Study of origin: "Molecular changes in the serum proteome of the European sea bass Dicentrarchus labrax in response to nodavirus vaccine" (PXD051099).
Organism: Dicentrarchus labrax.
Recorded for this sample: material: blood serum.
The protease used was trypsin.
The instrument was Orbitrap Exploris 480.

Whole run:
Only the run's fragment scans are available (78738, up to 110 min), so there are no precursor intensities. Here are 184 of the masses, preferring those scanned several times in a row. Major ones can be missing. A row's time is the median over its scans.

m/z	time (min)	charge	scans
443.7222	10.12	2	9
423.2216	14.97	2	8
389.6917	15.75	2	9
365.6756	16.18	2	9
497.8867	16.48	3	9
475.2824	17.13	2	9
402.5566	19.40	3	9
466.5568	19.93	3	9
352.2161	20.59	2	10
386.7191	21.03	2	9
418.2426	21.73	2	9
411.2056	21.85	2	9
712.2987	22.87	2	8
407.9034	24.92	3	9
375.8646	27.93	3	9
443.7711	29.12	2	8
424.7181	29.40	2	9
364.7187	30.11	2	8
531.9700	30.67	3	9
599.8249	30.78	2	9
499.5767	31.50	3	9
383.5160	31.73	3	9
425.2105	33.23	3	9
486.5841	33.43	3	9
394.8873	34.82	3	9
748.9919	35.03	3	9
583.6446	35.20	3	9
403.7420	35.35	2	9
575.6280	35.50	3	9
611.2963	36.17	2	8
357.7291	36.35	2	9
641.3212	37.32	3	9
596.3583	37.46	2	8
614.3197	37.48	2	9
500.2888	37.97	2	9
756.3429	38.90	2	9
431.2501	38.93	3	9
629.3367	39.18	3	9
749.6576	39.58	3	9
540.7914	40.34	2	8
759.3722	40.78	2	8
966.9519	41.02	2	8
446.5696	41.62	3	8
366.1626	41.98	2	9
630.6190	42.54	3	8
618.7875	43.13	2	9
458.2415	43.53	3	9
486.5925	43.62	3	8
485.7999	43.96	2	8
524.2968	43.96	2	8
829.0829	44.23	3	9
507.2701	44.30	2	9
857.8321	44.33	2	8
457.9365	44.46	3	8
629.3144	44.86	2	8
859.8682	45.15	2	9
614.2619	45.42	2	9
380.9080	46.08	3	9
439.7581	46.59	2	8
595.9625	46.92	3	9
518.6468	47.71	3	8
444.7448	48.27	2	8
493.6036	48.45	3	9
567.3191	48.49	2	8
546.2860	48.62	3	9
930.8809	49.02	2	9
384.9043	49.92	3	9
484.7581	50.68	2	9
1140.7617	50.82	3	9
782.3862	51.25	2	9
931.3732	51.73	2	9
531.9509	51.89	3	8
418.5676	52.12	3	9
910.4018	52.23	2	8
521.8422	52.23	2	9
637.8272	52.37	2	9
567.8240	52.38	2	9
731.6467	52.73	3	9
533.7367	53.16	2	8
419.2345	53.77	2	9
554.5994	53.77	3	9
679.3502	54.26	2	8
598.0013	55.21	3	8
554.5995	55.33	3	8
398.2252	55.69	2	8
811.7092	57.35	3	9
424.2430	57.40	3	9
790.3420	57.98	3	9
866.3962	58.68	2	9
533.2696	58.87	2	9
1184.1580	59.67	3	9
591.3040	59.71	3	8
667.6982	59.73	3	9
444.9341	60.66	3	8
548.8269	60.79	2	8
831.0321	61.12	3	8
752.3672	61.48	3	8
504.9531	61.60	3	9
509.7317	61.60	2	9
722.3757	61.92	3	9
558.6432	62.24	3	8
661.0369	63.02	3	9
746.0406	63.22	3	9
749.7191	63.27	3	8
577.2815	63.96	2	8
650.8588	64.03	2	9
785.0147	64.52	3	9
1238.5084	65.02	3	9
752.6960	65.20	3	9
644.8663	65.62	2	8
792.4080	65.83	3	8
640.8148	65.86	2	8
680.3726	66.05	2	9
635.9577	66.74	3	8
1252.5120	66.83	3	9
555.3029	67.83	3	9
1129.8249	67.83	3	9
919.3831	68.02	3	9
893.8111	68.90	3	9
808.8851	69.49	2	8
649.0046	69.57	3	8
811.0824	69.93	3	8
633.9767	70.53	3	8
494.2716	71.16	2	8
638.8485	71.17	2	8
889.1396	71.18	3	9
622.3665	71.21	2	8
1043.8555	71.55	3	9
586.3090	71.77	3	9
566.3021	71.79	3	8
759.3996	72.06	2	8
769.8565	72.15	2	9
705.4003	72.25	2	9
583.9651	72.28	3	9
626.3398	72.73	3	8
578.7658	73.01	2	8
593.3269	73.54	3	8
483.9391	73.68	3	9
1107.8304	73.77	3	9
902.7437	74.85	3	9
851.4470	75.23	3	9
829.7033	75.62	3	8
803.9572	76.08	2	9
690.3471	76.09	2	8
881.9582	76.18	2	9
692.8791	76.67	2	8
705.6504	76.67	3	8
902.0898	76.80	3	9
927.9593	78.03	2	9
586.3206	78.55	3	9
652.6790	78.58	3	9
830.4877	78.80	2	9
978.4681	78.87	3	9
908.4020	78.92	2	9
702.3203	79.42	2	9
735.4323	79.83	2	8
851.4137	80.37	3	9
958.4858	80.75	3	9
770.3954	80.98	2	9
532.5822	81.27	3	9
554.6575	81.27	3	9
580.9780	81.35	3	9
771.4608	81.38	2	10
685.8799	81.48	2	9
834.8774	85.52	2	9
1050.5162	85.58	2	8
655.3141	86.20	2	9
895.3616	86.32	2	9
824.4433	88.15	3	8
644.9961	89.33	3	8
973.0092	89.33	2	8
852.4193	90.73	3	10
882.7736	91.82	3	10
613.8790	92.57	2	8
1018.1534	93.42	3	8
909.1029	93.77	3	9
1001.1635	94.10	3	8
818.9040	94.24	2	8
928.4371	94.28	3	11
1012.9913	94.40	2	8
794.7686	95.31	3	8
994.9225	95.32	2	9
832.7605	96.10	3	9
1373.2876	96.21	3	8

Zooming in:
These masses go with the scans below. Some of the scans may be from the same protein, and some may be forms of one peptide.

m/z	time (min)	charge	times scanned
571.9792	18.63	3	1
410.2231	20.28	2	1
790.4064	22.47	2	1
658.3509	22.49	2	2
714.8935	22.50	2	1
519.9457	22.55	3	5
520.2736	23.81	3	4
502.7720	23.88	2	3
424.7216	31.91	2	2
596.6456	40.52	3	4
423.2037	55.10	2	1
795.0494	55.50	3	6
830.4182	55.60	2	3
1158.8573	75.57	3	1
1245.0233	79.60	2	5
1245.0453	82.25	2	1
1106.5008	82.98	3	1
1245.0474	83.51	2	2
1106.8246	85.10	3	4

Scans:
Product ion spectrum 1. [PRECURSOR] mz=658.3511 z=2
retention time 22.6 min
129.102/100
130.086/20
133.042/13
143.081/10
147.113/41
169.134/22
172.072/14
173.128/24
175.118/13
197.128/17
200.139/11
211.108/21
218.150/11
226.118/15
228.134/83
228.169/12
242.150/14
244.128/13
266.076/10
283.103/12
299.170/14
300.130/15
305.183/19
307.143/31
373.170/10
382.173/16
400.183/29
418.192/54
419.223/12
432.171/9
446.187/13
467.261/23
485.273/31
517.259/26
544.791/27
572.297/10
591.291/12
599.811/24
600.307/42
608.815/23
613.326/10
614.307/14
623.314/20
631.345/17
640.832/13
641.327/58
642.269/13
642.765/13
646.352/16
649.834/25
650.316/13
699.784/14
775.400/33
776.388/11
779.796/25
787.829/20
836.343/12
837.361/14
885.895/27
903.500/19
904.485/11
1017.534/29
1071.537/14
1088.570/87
Best candidate: VQANKENLNSAK (near certain)
Source protein: Inter-alpha-trypsin inhibitor heavy chain 3b, tandem duplicate 1 (LOC127372346, A0A8P4KPX1)
Marked peaks: 147.11 y1 +K | 218.15 y2 +A | 305.18 y3 +S | 419.22 y4 +N | 646.35 y6 +NL | 775.40 y7 +E | 903.50 y8 +K | 1017.53 y9 +N | 1088.57 y10 +A | 544.79 y10^2+ | 608.82 y11^2+ +Q | 228.13 b2 +VQ | 299.17 b3 +A | 129.10 y1-H2O | 130.09 y1-NH3 | 1071.54 y10-NH3 | 599.81 y11-H2O^2+ | 600.31 y11-NH3^2+ | 211.11 b2-NH3 | 200.14 a2 | 649.83 p-NH3^2+ | 485.27 int. KENL

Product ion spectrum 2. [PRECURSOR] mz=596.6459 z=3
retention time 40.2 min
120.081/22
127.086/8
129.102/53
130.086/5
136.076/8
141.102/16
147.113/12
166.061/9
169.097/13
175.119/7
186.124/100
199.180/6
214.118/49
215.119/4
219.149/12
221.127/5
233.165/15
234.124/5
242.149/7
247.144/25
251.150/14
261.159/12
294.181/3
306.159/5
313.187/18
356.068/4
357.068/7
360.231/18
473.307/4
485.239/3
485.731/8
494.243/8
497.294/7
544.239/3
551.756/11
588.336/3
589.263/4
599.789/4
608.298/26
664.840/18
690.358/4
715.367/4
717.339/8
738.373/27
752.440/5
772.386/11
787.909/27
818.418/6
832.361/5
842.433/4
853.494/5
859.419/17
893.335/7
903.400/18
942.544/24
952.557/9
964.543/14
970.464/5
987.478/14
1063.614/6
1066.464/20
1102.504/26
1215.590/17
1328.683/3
Best candidate: NVVFIIDQSGSMHGRK (near certain)
Source protein: Inter-alpha-trypsin inhibitor heavy chain 3b, tandem duplicate 1 (LOC127372346, A0A8P4KPX1)
Marked peaks: 147.11 y1 +K | 497.29 y4 +HGR | 715.37 y6 +SM | 772.39 y7 +G | 859.42 y8 +S | 987.48 y9 +Q | 494.24 y9^2+ | 1102.50 y10 +D | 551.76 y10^2+ | 1215.59 y11 +I | 608.30 y11^2+ | 1328.68 y12 +I | 664.84 y12^2+ | 738.37 y13^2+ +F | 787.91 y14^2+ +V | 214.12 b2 +NV | 313.19 b3 +V | 129.10 y1-H2O | 130.09 y1-NH3 | 306.16 y5-NH3^2+ | 485.24 y9-H2O^2+ | 485.73 y9-NH3^2+ | 599.79 y11-NH3^2+ | 186.12 a2 | 219.15 int. VF-CO | 233.17 int. FI-CO | 247.14 int. VF | 261.16 int. FI | 360.23 int. VFI | 120.08 imm(F)

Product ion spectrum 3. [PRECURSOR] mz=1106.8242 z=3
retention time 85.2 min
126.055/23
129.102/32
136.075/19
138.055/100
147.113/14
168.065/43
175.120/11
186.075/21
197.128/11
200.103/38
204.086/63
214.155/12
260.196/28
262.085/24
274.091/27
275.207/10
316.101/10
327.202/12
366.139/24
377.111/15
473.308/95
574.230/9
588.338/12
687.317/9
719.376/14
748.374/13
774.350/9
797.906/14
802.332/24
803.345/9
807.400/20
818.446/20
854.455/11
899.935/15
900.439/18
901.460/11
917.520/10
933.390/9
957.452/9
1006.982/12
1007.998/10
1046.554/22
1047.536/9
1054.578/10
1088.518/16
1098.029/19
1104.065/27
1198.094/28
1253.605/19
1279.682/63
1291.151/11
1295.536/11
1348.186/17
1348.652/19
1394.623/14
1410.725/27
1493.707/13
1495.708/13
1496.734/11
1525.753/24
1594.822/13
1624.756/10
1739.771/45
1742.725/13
Best candidate: TC(+57.02)DSC(+57.02)GDQGMN(+0.98)GDLVIVYDVNRDTSLGDIK (very likely)
Source protein: Inter-alpha-trypsin inhibitor heavy chain 3b, tandem duplicate 1 (LOC127372346, A0A8P4KPX1)
Marked peaks: 147.11 y1 +K | 260.20 y2 +I | 748.37 y13^2+ | 1594.82 y14 +V | 797.91 y14^2+ | 854.46 y15^2+ +I | 1046.55 y19^2+ | 1104.07 y20^2+ +N(+0.98) | 1198.09 y22^2+ +GM | 262.09 b2 +TC(+57.02) | 377.11 b3 +D | 129.10 y1-H2O | 1253.61 y23-NH3^2+ | 136.08 imm(Y)

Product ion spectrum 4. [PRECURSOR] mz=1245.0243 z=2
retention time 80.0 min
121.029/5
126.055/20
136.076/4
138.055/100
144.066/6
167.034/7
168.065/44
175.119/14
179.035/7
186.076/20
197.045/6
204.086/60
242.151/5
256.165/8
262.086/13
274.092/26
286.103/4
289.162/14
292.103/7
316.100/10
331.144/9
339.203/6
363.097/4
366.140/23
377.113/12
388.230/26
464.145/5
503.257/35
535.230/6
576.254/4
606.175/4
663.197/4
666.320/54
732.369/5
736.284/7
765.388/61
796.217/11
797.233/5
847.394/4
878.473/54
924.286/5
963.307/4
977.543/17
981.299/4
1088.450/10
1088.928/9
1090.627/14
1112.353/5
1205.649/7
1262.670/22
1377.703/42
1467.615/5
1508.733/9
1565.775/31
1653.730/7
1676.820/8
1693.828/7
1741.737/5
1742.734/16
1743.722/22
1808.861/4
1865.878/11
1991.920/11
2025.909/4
Compared with scan 3, the neutral mass is about 829.42 Da lighter. The peaks in common include that scan's b2 and b3. Moved by the same mass: scan 3's y14 to 765.39 (y6 here).
Best candidate: TC(+57.02)DSC(+57.02)GDQGMN(+0.98)GDLVIVYDVNR (near certain)
Source protein: Inter-alpha-trypsin inhibitor heavy chain 3b, tandem duplicate 1 (LOC127372346, A0A8P4KPX1)
Marked peaks: 175.12 y1 +R | 289.16 y2 +N | 388.23 y3 +V | 503.26 y4 +D | 666.32 y5 +Y | 765.39 y6 +V | 878.47 y7 +I | 977.54 y8 +V | 1090.63 y9 +L | 1205.65 y10 +D | 1262.67 y11 +G | 1377.70 y12 +N(+0.98) | 1508.73 y13 +M | 1565.78 y14 +G | 1693.83 y15 +Q | 1808.86 y16 +D | 1865.88 y17 +G | 2025.91 y18 +C(+57.02) | 262.09 b2 +TC(+57.02) | 377.11 b3 +D | 464.15 b4 +S | 796.22 b7 +C(+57.02)GD | 924.29 b8 +Q | 981.30 b9 +G | 1112.35 b10 +M | 363.10 int. C(+57.02)DS | 136.08 imm(Y)

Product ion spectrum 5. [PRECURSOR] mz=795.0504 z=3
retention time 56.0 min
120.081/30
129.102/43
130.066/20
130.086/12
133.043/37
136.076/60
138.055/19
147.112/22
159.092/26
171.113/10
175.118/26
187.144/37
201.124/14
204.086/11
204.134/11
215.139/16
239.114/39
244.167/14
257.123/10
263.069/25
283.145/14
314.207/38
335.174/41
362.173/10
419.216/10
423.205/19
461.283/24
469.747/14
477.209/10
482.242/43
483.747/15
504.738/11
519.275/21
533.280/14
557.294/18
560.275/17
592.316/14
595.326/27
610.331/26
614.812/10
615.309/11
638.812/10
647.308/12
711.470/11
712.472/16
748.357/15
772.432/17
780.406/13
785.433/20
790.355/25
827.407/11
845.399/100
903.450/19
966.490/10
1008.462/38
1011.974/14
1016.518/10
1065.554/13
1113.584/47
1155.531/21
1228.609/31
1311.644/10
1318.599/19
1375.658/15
Best candidate: THVDKQAWVYFYPTEDQQK (near certain)
Source protein: Inter-alpha-trypsin inhibitor heavy chain 3b, tandem duplicate 1 (LOC127372346, A0A8P4KPX1)
Marked peaks: 147.11 y1 +K | 647.31 y5 | 748.36 y6 +T | 845.40 y7 +P | 423.21 y7^2+ | 1008.46 y8 +Y | 504.74 y8^2+ | 1155.53 y9 +F | 1318.60 y10 +Y | 239.11 b2 +TH | 780.41 b7 | 966.49 b8 +W | 483.75 b8^2+ | 1065.55 b9 +V | 533.28 b9^2+ | 1228.61 b10 +Y | 614.81 b10^2+ | 1375.66 b11 +F | 129.10 y1-H2O | 130.09 y1-NH3 | 362.17 int. YPT | 120.08 imm(F) | 136.08 imm(Y) | 159.09 imm(W) | 615.31 b10^2+ isotope

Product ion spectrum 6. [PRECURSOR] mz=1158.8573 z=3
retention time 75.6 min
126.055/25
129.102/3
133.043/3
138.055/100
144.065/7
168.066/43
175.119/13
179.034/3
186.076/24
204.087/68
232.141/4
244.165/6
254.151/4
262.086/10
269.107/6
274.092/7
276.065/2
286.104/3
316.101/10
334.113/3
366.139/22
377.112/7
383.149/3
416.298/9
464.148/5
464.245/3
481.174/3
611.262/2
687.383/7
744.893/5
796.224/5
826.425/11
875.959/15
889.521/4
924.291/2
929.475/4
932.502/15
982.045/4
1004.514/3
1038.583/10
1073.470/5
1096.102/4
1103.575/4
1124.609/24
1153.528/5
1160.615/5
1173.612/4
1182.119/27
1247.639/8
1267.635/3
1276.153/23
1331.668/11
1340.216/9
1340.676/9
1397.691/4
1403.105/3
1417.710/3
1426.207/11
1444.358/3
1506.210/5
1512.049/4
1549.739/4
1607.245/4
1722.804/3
Against scan 3, this peptide measures about 156.10 Da heavier. Recurring here: that scan's b2 and b3. Shifted by that mass, divided by the ion's charge: scan 3's y2 to 416.30 (y3 here), y13^2+ to 826.43 (y14^2+ here), y14^2+ to 875.96 (y15^2+ here), y15^2+ to 932.50 (y16^2+ here), y19^2+ to 1124.61 (y20^2+ here).
Best candidate: TC(+57.02)DSC(+57.02)GDQGMN(+0.98)GDLVIVYDVNRDTSLGDIKR (near certain)
Source protein: Inter-alpha-trypsin inhibitor heavy chain 3b, tandem duplicate 1 (LOC127372346, A0A8P4KPX1)
Marked peaks: 175.12 y1 +R | 416.30 y3 +IK | 889.52 y8 | 687.38 y12^2+ | 744.89 y13^2+ +D | 826.43 y14^2+ +Y | 875.96 y15^2+ +V | 932.50 y16^2+ +I | 982.05 y17^2+ +V | 1038.58 y18^2+ +L | 1096.10 y19^2+ +D | 1124.61 y20^2+ +G | 1182.12 y21^2+ +N(+0.98) | 1247.64 y22^2+ +M | 1276.15 y23^2+ +G | 1397.69 y25^2+ +DQ | 1426.21 y26^2+ +G | 1506.21 y27^2+ +C(+57.02) | 1549.74 y28^2+ +S | 1607.25 y29^2+ +D | 262.09 b2 +TC(+57.02) | 377.11 b3 +D | 464.15 b4 +S | 796.22 b7 +C(+57.02)GD | 924.29 b8 +Q | 1173.61 y21-NH3^2+ | 1267.64 y23-NH3^2+ | 1331.67 y24-NH3^2+ | 1417.71 y26-NH3^2+ | 133.04 imm(C(cam))

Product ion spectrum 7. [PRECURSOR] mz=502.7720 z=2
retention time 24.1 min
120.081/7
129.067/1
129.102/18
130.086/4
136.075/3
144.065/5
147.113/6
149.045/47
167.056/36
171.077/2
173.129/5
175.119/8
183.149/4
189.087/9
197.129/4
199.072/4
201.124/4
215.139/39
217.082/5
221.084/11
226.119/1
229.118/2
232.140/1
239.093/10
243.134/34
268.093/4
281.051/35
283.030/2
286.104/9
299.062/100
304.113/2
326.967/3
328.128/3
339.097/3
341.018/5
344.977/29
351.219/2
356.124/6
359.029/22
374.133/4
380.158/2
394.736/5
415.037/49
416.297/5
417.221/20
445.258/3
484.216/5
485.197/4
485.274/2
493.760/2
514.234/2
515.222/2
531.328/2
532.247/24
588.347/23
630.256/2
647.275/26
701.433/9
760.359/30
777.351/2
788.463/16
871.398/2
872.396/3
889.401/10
Best candidate: DTSLGDIKR (very likely)
Source protein: Inter-alpha-trypsin inhibitor heavy chain 3b, tandem duplicate 1 (LOC127372346, A0A8P4KPX1)
Marked peaks: 175.12 y1 +R | 416.30 y3 +IK | 531.33 y4 +D | 588.35 y5 +G | 701.43 y6 +L | 351.22 y6^2+ | 788.46 y7 +S | 394.74 y7^2+ | 445.26 y8^2+ +T | 217.08 b2 +DT | 304.11 b3 +S | 199.07 b2-H2O | 286.10 b3-H2O | 189.09 a2

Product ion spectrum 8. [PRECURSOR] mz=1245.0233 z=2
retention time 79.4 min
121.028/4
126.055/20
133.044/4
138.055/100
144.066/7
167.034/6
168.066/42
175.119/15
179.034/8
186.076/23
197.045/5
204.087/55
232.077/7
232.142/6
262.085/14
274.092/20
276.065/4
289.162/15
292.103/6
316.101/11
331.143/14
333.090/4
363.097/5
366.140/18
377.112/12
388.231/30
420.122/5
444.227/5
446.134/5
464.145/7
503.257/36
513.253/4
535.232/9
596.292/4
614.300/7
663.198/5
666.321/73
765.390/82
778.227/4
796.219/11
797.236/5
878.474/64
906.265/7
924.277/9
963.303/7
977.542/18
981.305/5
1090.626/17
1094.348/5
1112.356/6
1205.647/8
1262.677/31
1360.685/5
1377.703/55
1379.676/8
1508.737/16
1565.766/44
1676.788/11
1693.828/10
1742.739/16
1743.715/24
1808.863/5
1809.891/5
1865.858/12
The same precursor as scan 4. The peaks in common include scan 4's y10, y11, y12, y13, y14, y15, y16 and y17.
Best candidate: TC(+57.02)DSC(+57.02)GDQGMN(+0.98)GDLVIVYDVNR (near certain)
Source protein: Inter-alpha-trypsin inhibitor heavy chain 3b, tandem duplicate 1 (LOC127372346, A0A8P4KPX1)
Marked peaks: 175.12 y1 +R | 289.16 y2 +N | 388.23 y3 +V | 503.26 y4 +D | 666.32 y5 +Y | 765.39 y6 +V | 878.47 y7 +I | 977.54 y8 +V | 1090.63 y9 +L | 1205.65 y10 +D | 1262.68 y11 +G | 1377.70 y12 +N(+0.98) | 1508.74 y13 +M | 1565.77 y14 +G | 1693.83 y15 +Q | 1808.86 y16 +D | 1865.86 y17 +G | 262.09 b2 +TC(+57.02) | 377.11 b3 +D | 464.15 b4 +S | 796.22 b7 +C(+57.02)GD | 924.28 b8 +Q | 981.31 b9 +G | 1360.69 y12-NH3 | 1676.79 y15-NH3 | 446.13 b4-H2O | 906.27 b8-H2O | 963.30 b9-H2O | 276.07 int. C(+57.02)D | 333.09 int. C(+57.02)GD | 363.10 int. C(+57.02)DS | 133.04 imm(C(cam))

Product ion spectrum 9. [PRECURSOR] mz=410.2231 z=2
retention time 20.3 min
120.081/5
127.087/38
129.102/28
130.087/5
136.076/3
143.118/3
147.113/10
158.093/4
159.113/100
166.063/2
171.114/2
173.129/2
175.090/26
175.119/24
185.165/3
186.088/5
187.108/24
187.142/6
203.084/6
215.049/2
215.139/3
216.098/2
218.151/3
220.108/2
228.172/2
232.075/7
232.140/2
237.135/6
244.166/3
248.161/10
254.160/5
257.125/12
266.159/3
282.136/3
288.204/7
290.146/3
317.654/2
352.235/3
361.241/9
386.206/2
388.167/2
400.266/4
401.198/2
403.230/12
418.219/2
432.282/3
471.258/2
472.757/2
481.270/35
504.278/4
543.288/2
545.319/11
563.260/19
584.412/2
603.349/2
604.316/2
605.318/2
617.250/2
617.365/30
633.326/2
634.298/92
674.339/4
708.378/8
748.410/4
Best candidate: AMANAITK (near certain)
Source protein: Inter-alpha-trypsin inhibitor heavy chain 3b, tandem duplicate 1 (LOC127372346, A0A8P4KPX1)
Marked peaks: 147.11 y1 +K | 248.16 y2 +T | 361.24 y3 +I | 432.28 y4 +A | 617.37 y6 +AN | 748.41 y7 +M | 203.08 b2 +AM | 388.17 b4 +AN | 129.10 y1-H2O | 130.09 y1-NH3 | 175.09 a2

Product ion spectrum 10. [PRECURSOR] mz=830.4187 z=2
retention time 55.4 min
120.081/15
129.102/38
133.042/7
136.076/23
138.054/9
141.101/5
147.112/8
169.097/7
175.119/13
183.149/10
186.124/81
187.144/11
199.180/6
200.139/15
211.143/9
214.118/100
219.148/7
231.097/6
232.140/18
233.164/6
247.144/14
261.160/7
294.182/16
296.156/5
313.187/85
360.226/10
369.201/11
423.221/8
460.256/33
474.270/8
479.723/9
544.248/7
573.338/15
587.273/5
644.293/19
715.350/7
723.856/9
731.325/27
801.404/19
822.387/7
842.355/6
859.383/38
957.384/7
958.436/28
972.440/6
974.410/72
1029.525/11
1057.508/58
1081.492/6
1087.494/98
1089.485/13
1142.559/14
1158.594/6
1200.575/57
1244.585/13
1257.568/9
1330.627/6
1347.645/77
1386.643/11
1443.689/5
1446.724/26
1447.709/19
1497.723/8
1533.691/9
Compared with scan 2, this peptide measures about 128.09 Da lighter. Recurring here: scan 2's b2 and b3. Shifted by that mass: that scan's y4 to 369.20 (y3 here), y6 to 587.27 (y5 here), y7 to 644.29 (y6 here), y8 to 731.33 (y7 here), y9 to 859.38 (y8 here).
Best candidate: NVVFIIDQSGSMHGR (near certain)
Source protein: Inter-alpha-trypsin inhibitor heavy chain 3b, tandem duplicate 1 (LOC127372346, A0A8P4KPX1)
Marked peaks: 175.12 y1 +R | 232.14 y2 +G | 369.20 y3 +H | 587.27 y5 +SM | 644.29 y6 +G | 731.33 y7 +S | 859.38 y8 +Q | 974.41 y9 +D | 1087.49 y10 +I | 544.25 y10^2+ | 1200.58 y11 +I | 1347.65 y12 +F | 1446.72 y13 +V | 723.86 y13^2+ | 214.12 b2 +NV | 313.19 b3 +V | 460.26 b4 +F | 573.34 b5 +I | 842.36 y8-NH3 | 957.38 y9-NH3 | 1330.63 y12-NH3 | 715.35 y13-NH3^2+ | 296.16 b3-NH3 | 186.12 a2 | 219.15 int. VF-CO | 233.16 int. FI-CO | 247.14 int. VF | 261.16 int. FI | 360.23 int. VFI | 120.08 imm(F)

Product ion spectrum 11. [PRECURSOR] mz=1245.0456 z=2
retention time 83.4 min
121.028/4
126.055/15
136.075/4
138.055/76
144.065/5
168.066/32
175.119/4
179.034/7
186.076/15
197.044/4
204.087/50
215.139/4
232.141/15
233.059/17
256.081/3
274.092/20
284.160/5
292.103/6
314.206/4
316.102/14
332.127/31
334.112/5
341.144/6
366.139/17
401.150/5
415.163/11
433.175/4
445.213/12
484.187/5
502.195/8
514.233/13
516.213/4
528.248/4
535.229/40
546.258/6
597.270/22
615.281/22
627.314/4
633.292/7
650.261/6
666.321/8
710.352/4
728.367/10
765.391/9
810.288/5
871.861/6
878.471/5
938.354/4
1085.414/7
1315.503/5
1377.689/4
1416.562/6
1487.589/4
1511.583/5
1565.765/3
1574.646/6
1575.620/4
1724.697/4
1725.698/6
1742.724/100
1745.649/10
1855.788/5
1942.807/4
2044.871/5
Same precursor as scan 4, but 3 min later. Shared peaks include scan 4's y1, y5, y6, y7, y12 and y14.
Best candidate: TC(+57.02)DSC(+57.02)GDQGMN(+0.98)GDLVIVYDVNR (toss-up); or TC(+57.02)DSC(+57.02)GDQGMNGDLVIVYDVNR via the M+1 peak (long shot)
Source protein: Inter-alpha-trypsin inhibitor heavy chain 3b, tandem duplicate 1 (LOC127372346, A0A8P4KPX1), if the peptide is right
Marked peaks (top candidate): 175.12 y1 +R | 666.32 y5 | 765.39 y6 +V | 878.47 y7 +I | 1377.69 y12 | 1565.77 y14 +GM | 136.08 imm(Y)

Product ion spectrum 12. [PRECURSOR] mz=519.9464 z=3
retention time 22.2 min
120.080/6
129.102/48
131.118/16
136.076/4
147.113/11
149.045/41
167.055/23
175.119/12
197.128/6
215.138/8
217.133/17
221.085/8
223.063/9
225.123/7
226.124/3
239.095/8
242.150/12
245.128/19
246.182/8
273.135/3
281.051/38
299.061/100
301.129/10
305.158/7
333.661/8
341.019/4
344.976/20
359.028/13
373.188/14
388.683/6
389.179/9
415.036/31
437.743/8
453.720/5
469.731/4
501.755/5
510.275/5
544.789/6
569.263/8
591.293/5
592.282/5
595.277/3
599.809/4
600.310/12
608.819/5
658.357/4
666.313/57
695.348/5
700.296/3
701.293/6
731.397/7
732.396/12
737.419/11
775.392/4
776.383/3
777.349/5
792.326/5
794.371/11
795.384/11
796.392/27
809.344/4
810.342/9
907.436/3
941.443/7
Relative to scan 1, the neutral mass is about 242.13 Da heavier. Shared peaks include scan 1's y1, y7, y10^2+ and y11^2+.
Best candidate: ELVQANKENLNSAK (very likely)
Source protein: Inter-alpha-trypsin inhibitor heavy chain 3b, tandem duplicate 1 (LOC127372346, A0A8P4KPX1)
Marked peaks: 147.11 y1 +K | 775.39 y7 | 544.79 y10^2+ +ANK | 608.82 y11^2+ +Q | 658.36 y12^2+ +V | 129.10 y1-H2O | 599.81 y11-H2O^2+ | 600.31 y11-NH3^2+ | 225.12 b2-H2O | 215.14 a2

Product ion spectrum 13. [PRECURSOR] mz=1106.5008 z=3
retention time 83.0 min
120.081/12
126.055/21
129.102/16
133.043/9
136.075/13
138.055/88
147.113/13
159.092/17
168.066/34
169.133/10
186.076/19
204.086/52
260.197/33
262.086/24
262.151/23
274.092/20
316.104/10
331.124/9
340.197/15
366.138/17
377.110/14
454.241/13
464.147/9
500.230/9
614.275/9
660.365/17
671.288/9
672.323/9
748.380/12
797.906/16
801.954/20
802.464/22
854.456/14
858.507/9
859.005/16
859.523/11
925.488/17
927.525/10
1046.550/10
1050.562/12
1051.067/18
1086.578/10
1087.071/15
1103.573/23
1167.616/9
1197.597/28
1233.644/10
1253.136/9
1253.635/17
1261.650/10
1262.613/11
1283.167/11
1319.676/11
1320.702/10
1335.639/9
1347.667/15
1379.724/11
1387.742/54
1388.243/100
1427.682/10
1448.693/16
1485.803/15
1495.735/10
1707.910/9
Compared with scan 3, the neutral mass is about 0.97 Da lighter. Recurring here: scan 3's b2, b3, y1, y2, y13^2+, y14^2+, y15^2+ and y19^2+. Moved by the same mass, divided by the ion's charge: that scan's y20^2+ to 1103.57, y22^2+ to 1197.60.
Best candidate: TC(+57.02)DSC(+57.02)GDQGMNGDLVIVYDVNRDTSLGDIK (very likely)
Source protein: Inter-alpha-trypsin inhibitor heavy chain 3b, tandem duplicate 1 (LOC127372346, A0A8P4KPX1)
Marked peaks: 147.11 y1 +K | 260.20 y2 +I | 1495.74 y13 | 748.38 y13^2+ | 797.91 y14^2+ +V | 1707.91 y15 +I | 854.46 y15^2+ | 1046.55 y19^2+ | 1103.57 y20^2+ +N | 1197.60 y22^2+ +GM | 1261.65 y23^2+ +Q | 1347.67 y25^2+ +GD | 1427.68 y26^2+ +C(+57.02) | 262.09 b2 +TC(+57.02) | 377.11 b3 +D | 464.15 b4 +S | 129.10 y1-H2O | 1253.14 y23-NH3^2+ | 133.04 imm(C(cam)) | 136.08 imm(Y) | 1253.64 y23-NH3^2+ isotope

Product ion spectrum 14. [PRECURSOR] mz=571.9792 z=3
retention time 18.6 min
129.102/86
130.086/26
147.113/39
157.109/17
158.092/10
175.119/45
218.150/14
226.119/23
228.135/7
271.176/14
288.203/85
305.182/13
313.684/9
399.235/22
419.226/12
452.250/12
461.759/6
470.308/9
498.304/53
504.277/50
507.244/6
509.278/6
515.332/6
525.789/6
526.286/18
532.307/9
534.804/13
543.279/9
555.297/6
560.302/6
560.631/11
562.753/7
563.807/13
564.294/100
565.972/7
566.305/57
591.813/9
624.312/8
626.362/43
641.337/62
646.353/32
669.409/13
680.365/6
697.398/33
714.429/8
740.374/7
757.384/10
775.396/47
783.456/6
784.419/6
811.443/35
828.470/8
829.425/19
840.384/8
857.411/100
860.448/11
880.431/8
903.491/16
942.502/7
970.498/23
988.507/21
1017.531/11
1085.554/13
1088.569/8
Relative to scan 1, the neutral mass is about 398.23 Da heavier. The peaks in common include scan 1's y2, y3, y4, y6, y7, y8, y9 and y10. Shifted by that mass: scan 1's b2 to 626.36 (b5 here), b3 to 697.40 (b6 here).
Best candidate: RELVQANKENLNSAK (near certain)
Source protein: Inter-alpha-trypsin inhibitor heavy chain 3b, tandem duplicate 1 (LOC127372346, A0A8P4KPX1)
Marked peaks: 147.11 y1 +K | 218.15 y2 +A | 305.18 y3 +S | 419.23 y4 +N | 532.31 y5 +L | 646.35 y6 +N | 775.40 y7 +E | 903.49 y8 +K | 452.25 y8^2+ | 1017.53 y9 +N | 1088.57 y10 +A | 399.24 b3 +REL | 498.30 b4 +V | 626.36 b5 +Q | 313.68 b5^2+ | 697.40 b6 +A | 811.44 b7 +N | 591.81 b10^2+ +KEN | 784.42 b14^2+ | 129.10 y1-H2O | 130.09 y1-NH3 | 757.38 y7-H2O | 461.76 b8-NH3^2+ | 525.79 b9-H2O^2+ | 526.29 b9-NH3^2+ | 470.31 a4 | 669.41 a6 | 565.97 p-H2O^3+ | 566.31 p-NH3^3+ | 228.14 int. VQ
Likely also present: RQLQDSELR, charge 2, m/z 572.81; its peaks: 175.12 y1 | 288.20 y2 | 504.28 y4 | 641.34 b5 | 857.41 b7 | 860.45 y7 | 970.50 b8 | 988.51 y8

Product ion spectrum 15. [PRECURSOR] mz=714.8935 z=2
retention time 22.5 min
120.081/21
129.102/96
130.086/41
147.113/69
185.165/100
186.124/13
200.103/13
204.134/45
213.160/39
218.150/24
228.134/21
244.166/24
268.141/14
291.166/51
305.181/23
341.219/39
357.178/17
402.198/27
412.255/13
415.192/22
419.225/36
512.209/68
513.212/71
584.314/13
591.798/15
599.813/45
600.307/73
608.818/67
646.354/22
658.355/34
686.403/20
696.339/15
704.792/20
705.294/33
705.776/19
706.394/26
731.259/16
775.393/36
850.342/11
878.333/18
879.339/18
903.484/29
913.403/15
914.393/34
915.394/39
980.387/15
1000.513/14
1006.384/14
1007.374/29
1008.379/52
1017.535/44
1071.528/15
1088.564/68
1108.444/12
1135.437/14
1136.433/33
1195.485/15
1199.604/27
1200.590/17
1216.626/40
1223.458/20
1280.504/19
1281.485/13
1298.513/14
Against scan 1, this peptide measures about 113.08 Da heavier. Recurring here: that scan's y3, y4, y6, y7, y8, y9, y10 and y11^2+. Shifted by that mass: that scan's b2 to 341.22 (b3 here), b3 to 412.26 (b4 here).
Best candidate: LVQANKENLNSAK (near certain)
Source protein: Inter-alpha-trypsin inhibitor heavy chain 3b, tandem duplicate 1 (LOC127372346, A0A8P4KPX1)
Marked peaks: 147.11 y1 +K | 218.15 y2 +A | 305.18 y3 +S | 419.23 y4 +N | 646.35 y6 +NL | 775.39 y7 +E | 903.48 y8 +K | 1017.54 y9 +N | 1088.56 y10 +A | 1216.63 y11 +Q | 608.82 y11^2+ | 658.36 y12^2+ +V | 213.16 b2 +LV | 341.22 b3 +Q | 412.26 b4 +A | 129.10 y1-H2O | 130.09 y1-NH3 | 402.20 y4-NH3 | 1000.51 y9-NH3 | 1199.60 y11-NH3 | 599.81 y11-H2O^2+ | 600.31 y11-NH3^2+ | 185.17 a2 | 200.10 int. QA | 228.13 int. VQ | 357.18 int. ENL

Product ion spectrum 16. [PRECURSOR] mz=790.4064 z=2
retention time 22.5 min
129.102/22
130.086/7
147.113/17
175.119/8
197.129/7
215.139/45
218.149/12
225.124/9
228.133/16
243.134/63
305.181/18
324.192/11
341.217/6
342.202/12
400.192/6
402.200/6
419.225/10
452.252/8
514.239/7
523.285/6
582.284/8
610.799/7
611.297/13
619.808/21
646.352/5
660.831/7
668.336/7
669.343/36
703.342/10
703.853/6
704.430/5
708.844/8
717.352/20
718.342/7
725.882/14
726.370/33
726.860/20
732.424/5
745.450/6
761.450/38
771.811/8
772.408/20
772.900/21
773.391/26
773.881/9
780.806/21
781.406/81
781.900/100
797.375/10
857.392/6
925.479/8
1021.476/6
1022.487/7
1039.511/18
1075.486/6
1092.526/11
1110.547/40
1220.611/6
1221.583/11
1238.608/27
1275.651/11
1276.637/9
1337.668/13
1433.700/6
Compared with scan 12, the neutral mass is about 21.98 Da heavier. Shared peaks include scan 12's y1. Shifted by that mass, divided by the ion's charge: that scan's y7 to 797.38, y11^2+ to 619.81, y12^2+ to 669.34.
Best candidate: ELVQANKENLNSAK with a sodium ion in place of a proton (+21.982 Da) (unlocalised) (very likely)
Source protein: Inter-alpha-trypsin inhibitor heavy chain 3b, tandem duplicate 1 (LOC127372346, A0A8P4KPX1)
Marked peaks: 147.11 y1 +K | 218.15 y2 +A | 305.18 y3 +S | 419.23 y4 +N | 646.35 y6 +NL | 797.38 y7 +E(+21.98) | 925.48 y8 +K | 1039.51 y9 +N | 1110.55 y10 +A | 1238.61 y11 +Q | 619.81 y11^2+ | 1337.67 y12 +V | 669.34 y12^2+ | 725.88 y13^2+ +L | 243.13 b2 +EL | 342.20 b3 +V | 1433.70 b13 | 717.35 b13^2+ | 129.10 y1-H2O | 130.09 y1-NH3 | 402.20 y4-NH3 | 1022.49 y9-NH3 | 1221.58 y11-NH3 | 610.80 y11-H2O^2+ | 611.30 y11-NH3^2+ | 660.83 y12-NH3^2+ | 225.12 b2-H2O | 324.19 b3-H2O | 452.25 b4-H2O | 523.29 b5-H2O | 708.84 b13-NH3^2+ | 215.14 a2 | 781.41 p-H2O^2+ | 228.13 int. VQ | 341.22 int. LVQ

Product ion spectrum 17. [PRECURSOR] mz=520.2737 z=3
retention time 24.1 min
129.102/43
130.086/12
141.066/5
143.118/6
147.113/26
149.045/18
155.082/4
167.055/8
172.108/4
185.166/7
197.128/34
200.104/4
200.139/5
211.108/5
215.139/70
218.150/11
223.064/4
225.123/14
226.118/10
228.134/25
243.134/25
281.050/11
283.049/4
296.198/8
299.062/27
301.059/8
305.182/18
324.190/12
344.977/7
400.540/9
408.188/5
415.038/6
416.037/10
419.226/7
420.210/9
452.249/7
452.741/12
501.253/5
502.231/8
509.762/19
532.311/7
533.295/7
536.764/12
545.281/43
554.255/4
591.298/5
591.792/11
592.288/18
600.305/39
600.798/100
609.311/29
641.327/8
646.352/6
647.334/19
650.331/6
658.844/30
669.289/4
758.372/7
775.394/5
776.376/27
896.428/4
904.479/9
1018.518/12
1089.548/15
Relative to scan 12, this peptide measures about 0.98 Da heavier. Recurring here: that scan's y1. Moved by the same mass, divided by the ion's charge: that scan's y7 to 776.38, y10^2+ to 545.28, y11^2+ to 609.31, y12^2+ to 658.84.
Best candidate: ELVQANKENLN(+0.98)SAK (toss-up); or ELVQANKEN(+0.98)LNSAK (toss-up)
Source protein: Inter-alpha-trypsin inhibitor heavy chain 3b, tandem duplicate 1 (LOC127372346, A0A8P4KPX1)
Marked peaks (top candidate): 147.11 y1 +K | 218.15 y2 +A | 305.18 y3 +S | 420.21 y4 +N(+0.98) | 533.30 y5 +L | 647.33 y6 +N | 776.38 y7 +E | 904.48 y8 +K | 452.74 y8^2+ | 1018.52 y9 +N | 509.76 y9^2+ | 1089.55 y10 +A | 545.28 y10^2+ | 609.31 y11^2+ +Q | 658.84 y12^2+ +V | 243.13 b2 +EL | 129.10 y1-H2O | 130.09 y1-NH3 | 200.14 y2-H2O | 758.37 y7-H2O | 501.25 y9-NH3^2+ | 536.76 y10-NH3^2+ | 600.31 y11-H2O^2+ | 600.80 y11-NH3^2+ | 650.33 y12-NH3^2+ | 225.12 b2-H2O | 324.19 b3-H2O | 452.25 b4-H2O | 215.14 a2 | 172.11 int. QA-CO | 200.10 int. QA | 228.13 int. VQ

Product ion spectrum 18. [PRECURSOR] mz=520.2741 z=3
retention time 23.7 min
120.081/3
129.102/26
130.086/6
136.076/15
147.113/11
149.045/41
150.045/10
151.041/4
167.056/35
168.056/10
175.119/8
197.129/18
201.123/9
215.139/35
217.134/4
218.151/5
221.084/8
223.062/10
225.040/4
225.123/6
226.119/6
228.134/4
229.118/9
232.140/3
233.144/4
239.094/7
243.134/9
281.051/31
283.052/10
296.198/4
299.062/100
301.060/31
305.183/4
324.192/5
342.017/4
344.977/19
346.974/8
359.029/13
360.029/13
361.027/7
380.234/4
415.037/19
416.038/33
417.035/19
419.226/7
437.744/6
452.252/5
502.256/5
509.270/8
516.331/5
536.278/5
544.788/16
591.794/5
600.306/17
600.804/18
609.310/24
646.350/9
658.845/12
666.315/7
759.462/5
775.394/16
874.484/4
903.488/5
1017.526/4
Compared with scan 12, the neutral mass is about 0.98 Da heavier. The peaks in common include that scan's y1, y7 and y10^2+. Shifted by that mass, divided by the ion's charge: scan 12's y11^2+ to 609.31, y12^2+ to 658.85.
Best candidate: ELVQ(+0.98)ANKENLNSAK (near certain)
Source protein: Inter-alpha-trypsin inhibitor heavy chain 3b, tandem duplicate 1 (LOC127372346, A0A8P4KPX1)
Marked peaks: 147.11 y1 +K | 218.15 y2 +A | 305.18 y3 +S | 419.23 y4 +N | 646.35 y6 +NL | 775.39 y7 +E | 903.49 y8 +K | 452.25 y8^2+ | 1017.53 y9 +N | 509.27 y9^2+ | 544.79 y10^2+ +A | 609.31 y11^2+ +Q(+0.98) | 658.85 y12^2+ +V | 243.13 b2 +EL | 129.10 y1-H2O | 130.09 y1-NH3 | 201.12 y2-NH3 | 536.28 y10-NH3^2+ | 600.31 y11-H2O^2+ | 225.12 b2-H2O | 324.19 b3-H2O | 215.14 a2 | 600.80 y11-H2O^2+ isotope

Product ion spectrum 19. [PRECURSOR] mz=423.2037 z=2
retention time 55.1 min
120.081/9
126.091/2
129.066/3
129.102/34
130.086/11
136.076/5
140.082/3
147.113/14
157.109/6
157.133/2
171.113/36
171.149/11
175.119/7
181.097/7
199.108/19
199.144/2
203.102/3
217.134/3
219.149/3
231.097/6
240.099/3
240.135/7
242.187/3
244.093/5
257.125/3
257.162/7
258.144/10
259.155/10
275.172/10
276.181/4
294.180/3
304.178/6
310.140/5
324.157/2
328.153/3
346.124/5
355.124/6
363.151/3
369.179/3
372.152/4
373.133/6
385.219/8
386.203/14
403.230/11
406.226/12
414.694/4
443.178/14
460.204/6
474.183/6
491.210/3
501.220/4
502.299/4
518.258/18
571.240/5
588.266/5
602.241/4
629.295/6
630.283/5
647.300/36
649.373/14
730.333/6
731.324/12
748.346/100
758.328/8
Compared with scan 5, this peptide measures about 1537.74 Da lighter. Recurring here: scan 5's y1, y5 and y6.
Best candidate: PTEDQQK (near certain)
Source protein: Inter-alpha-trypsin inhibitor heavy chain 3b, tandem duplicate 1 (LOC127372346, A0A8P4KPX1)
Marked peaks: 147.11 y1 +K | 275.17 y2 +Q | 403.23 y3 +Q | 518.26 y4 +D | 647.30 y5 +E | 324.16 y5^2+ | 748.35 y6 +T | 199.11 b2 +PT | 328.15 b3 +E | 443.18 b4 +D | 571.24 b5 +Q | 129.10 y1-H2O | 130.09 y1-NH3 | 257.16 y2-H2O | 258.14 y2-NH3 | 385.22 y3-H2O | 386.20 y3-NH3 | 629.30 y5-H2O | 730.33 y6-H2O | 731.32 y6-NH3 | 181.10 b2-H2O | 310.14 b3-H2O | 171.11 a2 | 414.69 p-NH3^2+ | 203.10 int. TE-CO | 231.10 int. TE | 244.09 int. DQ | 257.13 int. QQ | 346.12 int. TED | 355.12 int. EDQ-H2O | 372.15 int. DQQ | 373.13 int. EDQ | 474.18 int. TEDQ

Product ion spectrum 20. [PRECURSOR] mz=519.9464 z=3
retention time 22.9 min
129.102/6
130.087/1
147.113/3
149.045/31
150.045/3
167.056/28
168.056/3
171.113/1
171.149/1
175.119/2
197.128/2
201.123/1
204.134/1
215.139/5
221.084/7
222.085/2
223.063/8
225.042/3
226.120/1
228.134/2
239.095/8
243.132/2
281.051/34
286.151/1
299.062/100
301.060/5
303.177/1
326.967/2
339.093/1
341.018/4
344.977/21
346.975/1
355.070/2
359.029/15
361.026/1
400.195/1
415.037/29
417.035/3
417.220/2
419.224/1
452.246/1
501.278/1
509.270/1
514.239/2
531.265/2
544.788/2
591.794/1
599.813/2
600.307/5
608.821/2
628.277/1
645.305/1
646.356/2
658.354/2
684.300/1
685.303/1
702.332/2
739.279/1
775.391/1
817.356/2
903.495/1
Same precursor as scan 12. Recurring here: that scan's y1, y7, y10^2+, y11^2+ and y12^2+.
Best candidate: ELVQANKENLNSAK (very likely)
Source protein: Inter-alpha-trypsin inhibitor heavy chain 3b, tandem duplicate 1 (LOC127372346, A0A8P4KPX1)
Marked peaks: 147.11 y1 +K | 419.22 y4 +NSA | 646.36 y6 +NL | 775.39 y7 +E | 903.50 y8 +K | 452.25 y8^2+ | 509.27 y9^2+ +N | 544.79 y10^2+ +A | 608.82 y11^2+ +Q | 658.35 y12^2+ +V | 243.13 b2 +EL | 129.10 y1-H2O | 130.09 y1-NH3 | 201.12 y2-NH3 | 599.81 y11-H2O^2+ | 600.31 y11-NH3^2+ | 215.14 a2

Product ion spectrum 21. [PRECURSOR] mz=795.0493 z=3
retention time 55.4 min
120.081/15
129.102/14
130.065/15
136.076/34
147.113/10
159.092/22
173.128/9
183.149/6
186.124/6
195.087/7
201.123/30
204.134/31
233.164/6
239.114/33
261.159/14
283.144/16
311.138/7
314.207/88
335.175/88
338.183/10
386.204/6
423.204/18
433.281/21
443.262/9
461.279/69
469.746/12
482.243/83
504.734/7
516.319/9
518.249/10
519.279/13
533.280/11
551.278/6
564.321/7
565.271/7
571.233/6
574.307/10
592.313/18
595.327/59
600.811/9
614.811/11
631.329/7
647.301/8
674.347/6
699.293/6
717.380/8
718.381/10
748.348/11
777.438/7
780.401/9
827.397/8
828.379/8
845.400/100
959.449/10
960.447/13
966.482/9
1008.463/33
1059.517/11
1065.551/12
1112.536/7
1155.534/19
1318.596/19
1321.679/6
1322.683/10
Same precursor as scan 5. Shared peaks include that scan's y5, y6, y7, y7^2+, y8, y8^2+, y9 and y10.
Best candidate: THVDKQAWVYFYPTEDQQK (near certain)
Source protein: Inter-alpha-trypsin inhibitor heavy chain 3b, tandem duplicate 1 (LOC127372346, A0A8P4KPX1)
Marked peaks: 147.11 y1 +K | 647.30 y5 | 748.35 y6 +T | 845.40 y7 +P | 423.20 y7^2+ | 1008.46 y8 +Y | 504.73 y8^2+ | 1155.53 y9 +F | 1318.60 y10 +Y | 239.11 b2 +TH | 338.18 b3 +V | 780.40 b7 | 966.48 b8 +W | 1065.55 b9 +V | 533.28 b9^2+ | 614.81 b10^2+ +Y | 129.10 y1-H2O | 386.20 y3-NH3 | 827.40 y7-H2O | 828.38 y7-NH3 | 571.23 int. PTEDQ | 699.29 int. PTEDQQ | 120.08 imm(F) | 136.08 imm(Y) | 159.09 imm(W)

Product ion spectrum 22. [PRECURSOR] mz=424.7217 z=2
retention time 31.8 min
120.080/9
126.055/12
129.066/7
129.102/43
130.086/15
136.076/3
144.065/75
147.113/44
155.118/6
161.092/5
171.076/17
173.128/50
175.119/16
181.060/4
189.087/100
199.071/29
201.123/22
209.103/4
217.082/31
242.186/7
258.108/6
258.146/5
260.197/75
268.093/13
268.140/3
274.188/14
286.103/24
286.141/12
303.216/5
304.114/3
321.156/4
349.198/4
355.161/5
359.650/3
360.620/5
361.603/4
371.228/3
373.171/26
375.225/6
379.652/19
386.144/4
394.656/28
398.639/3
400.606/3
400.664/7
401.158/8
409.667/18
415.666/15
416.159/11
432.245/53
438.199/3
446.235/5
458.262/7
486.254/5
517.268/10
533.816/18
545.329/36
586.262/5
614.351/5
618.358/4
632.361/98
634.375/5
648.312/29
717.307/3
Relative to scan 7, this peptide measures about 156.10 Da lighter. Shared peaks include scan 7's b2 and b3. Moved by the same mass: that scan's y3 to 260.20 (y2 here), y4 to 375.23 (y3 here), y5 to 432.25 (y4 here), y6 to 545.33 (y5 here), y7 to 632.36 (y6 here).
Best candidate: DTSLGDIK (near certain)
Source protein: Inter-alpha-trypsin inhibitor heavy chain 3b, tandem duplicate 1 (LOC127372346, A0A8P4KPX1)
Marked peaks: 147.11 y1 +K | 260.20 y2 +I | 375.23 y3 +D | 432.25 y4 +G | 545.33 y5 +L | 632.36 y6 +S | 217.08 b2 +DT | 304.11 b3 +S | 129.10 y1-H2O | 130.09 y1-NH3 | 242.19 y2-H2O | 614.35 y6-H2O | 199.07 b2-H2O | 286.10 b3-H2O | 189.09 a2 | 173.13 int. SL-CO | 201.12 int. SL | 258.15 int. SLG | 286.14 int. LGD | 373.17 int. SLGD

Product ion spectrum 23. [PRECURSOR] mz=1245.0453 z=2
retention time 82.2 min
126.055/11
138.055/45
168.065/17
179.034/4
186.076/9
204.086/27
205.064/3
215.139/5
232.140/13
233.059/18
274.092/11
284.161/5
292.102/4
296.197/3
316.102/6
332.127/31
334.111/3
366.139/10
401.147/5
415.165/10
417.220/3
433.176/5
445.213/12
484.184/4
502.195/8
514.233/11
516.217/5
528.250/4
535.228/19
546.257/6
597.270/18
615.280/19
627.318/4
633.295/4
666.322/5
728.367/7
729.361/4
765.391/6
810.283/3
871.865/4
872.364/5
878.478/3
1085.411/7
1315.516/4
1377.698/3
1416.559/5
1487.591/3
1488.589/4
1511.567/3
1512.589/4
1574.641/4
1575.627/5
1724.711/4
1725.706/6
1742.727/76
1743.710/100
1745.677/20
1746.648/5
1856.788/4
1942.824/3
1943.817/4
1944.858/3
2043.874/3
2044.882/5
Best candidate: TC(+57.02)DSC(+57.02)GDQGMN(+0.98)GDLVIVYDVNR (toss-up); or TC(+57.02)DSC(+57.02)GDQGMNGDLVIVYDVNR via the M+1 peak (long shot)
Source protein: Inter-alpha-trypsin inhibitor heavy chain 3b, tandem duplicate 1 (LOC127372346, A0A8P4KPX1), if the peptide is right
Marked peaks (top candidate): 666.32 y5 | 765.39 y6 +V | 878.48 y7 +I | 1377.70 y12

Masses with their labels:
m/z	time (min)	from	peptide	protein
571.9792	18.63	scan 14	RELVQANKENLNSAK	Inter-alpha-trypsin inhibitor heavy chain 3b, tandem duplicate 1 (A0A8P4KPX1)
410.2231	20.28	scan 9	AMANAITK	Inter-alpha-trypsin inhibitor heavy chain 3b, tandem duplicate 1 (A0A8P4KPX1)
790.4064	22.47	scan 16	ELVQANKENLNSAK and a sodium ion in place of a proton (+21.982 Da), position not fixed by the fragments	Inter-alpha-trypsin inhibitor heavy chain 3b, tandem duplicate 1 (A0A8P4KPX1)
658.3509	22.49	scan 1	VQANKENLNSAK	Inter-alpha-trypsin inhibitor heavy chain 3b, tandem duplicate 1 (A0A8P4KPX1)
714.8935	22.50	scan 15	LVQANKENLNSAK	Inter-alpha-trypsin inhibitor heavy chain 3b, tandem duplicate 1 (A0A8P4KPX1)
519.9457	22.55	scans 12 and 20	ELVQANKENLNSAK	Inter-alpha-trypsin inhibitor heavy chain 3b, tandem duplicate 1 (A0A8P4KPX1)
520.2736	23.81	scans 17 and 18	ELVQ(+0.98)ANKENLNSAK	Inter-alpha-trypsin inhibitor heavy chain 3b, tandem duplicate 1 (A0A8P4KPX1)
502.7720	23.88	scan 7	DTSLGDIKR	Inter-alpha-trypsin inhibitor heavy chain 3b, tandem duplicate 1 (A0A8P4KPX1)
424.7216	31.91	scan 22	DTSLGDIK	Inter-alpha-trypsin inhibitor heavy chain 3b, tandem duplicate 1 (A0A8P4KPX1)
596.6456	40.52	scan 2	NVVFIIDQSGSMHGRK	Inter-alpha-trypsin inhibitor heavy chain 3b, tandem duplicate 1 (A0A8P4KPX1)
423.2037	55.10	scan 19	PTEDQQK	Inter-alpha-trypsin inhibitor heavy chain 3b, tandem duplicate 1 (A0A8P4KPX1)
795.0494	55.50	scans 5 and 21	THVDKQAWVYFYPTEDQQK	Inter-alpha-trypsin inhibitor heavy chain 3b, tandem duplicate 1 (A0A8P4KPX1)
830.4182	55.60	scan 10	NVVFIIDQSGSMHGR	Inter-alpha-trypsin inhibitor heavy chain 3b, tandem duplicate 1 (A0A8P4KPX1)
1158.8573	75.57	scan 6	TC(+57.02)DSC(+57.02)GDQGMN(+0.98)GDLVIVYDVNRDTSLGDIKR	Inter-alpha-trypsin inhibitor heavy chain 3b, tandem duplicate 1 (A0A8P4KPX1)
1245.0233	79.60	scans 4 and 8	TC(+57.02)DSC(+57.02)GDQGMN(+0.98)GDLVIVYDVNR	Inter-alpha-trypsin inhibitor heavy chain 3b, tandem duplicate 1 (A0A8P4KPX1)
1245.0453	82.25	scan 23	TC(+57.02)DSC(+57.02)GDQGMN(+0.98)GDLVIVYDVNR (only a guess)	Inter-alpha-trypsin inhibitor heavy chain 3b, tandem duplicate 1 (A0A8P4KPX1), if the peptide is right
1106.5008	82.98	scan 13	TC(+57.02)DSC(+57.02)GDQGMNGDLVIVYDVNRDTSLGDIK	Inter-alpha-trypsin inhibitor heavy chain 3b, tandem duplicate 1 (A0A8P4KPX1)
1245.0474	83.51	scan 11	TC(+57.02)DSC(+57.02)GDQGMN(+0.98)GDLVIVYDVNR (uncertain)	Inter-alpha-trypsin inhibitor heavy chain 3b, tandem duplicate 1 (A0A8P4KPX1), if the peptide is right
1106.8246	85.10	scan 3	TC(+57.02)DSC(+57.02)GDQGMN(+0.98)GDLVIVYDVNRDTSLGDIK	Inter-alpha-trypsin inhibitor heavy chain 3b, tandem duplicate 1 (A0A8P4KPX1)

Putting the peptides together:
- Scans 1, 2, 3, 4, 5, 6, 7, 8, 9, 10, 12, 13, 14, 15, 16, 17, 18, 19, 20, 21 and 22: 14 peptides of Inter-alpha-trypsin inhibitor heavy chain 3b, tandem duplicate 1 (LOC127372346, A0A8P4KPX1). These scans cover residues 191-248, 268-283 and 318-332 of its 919 residues. Scans 11 and 23 may belong here too.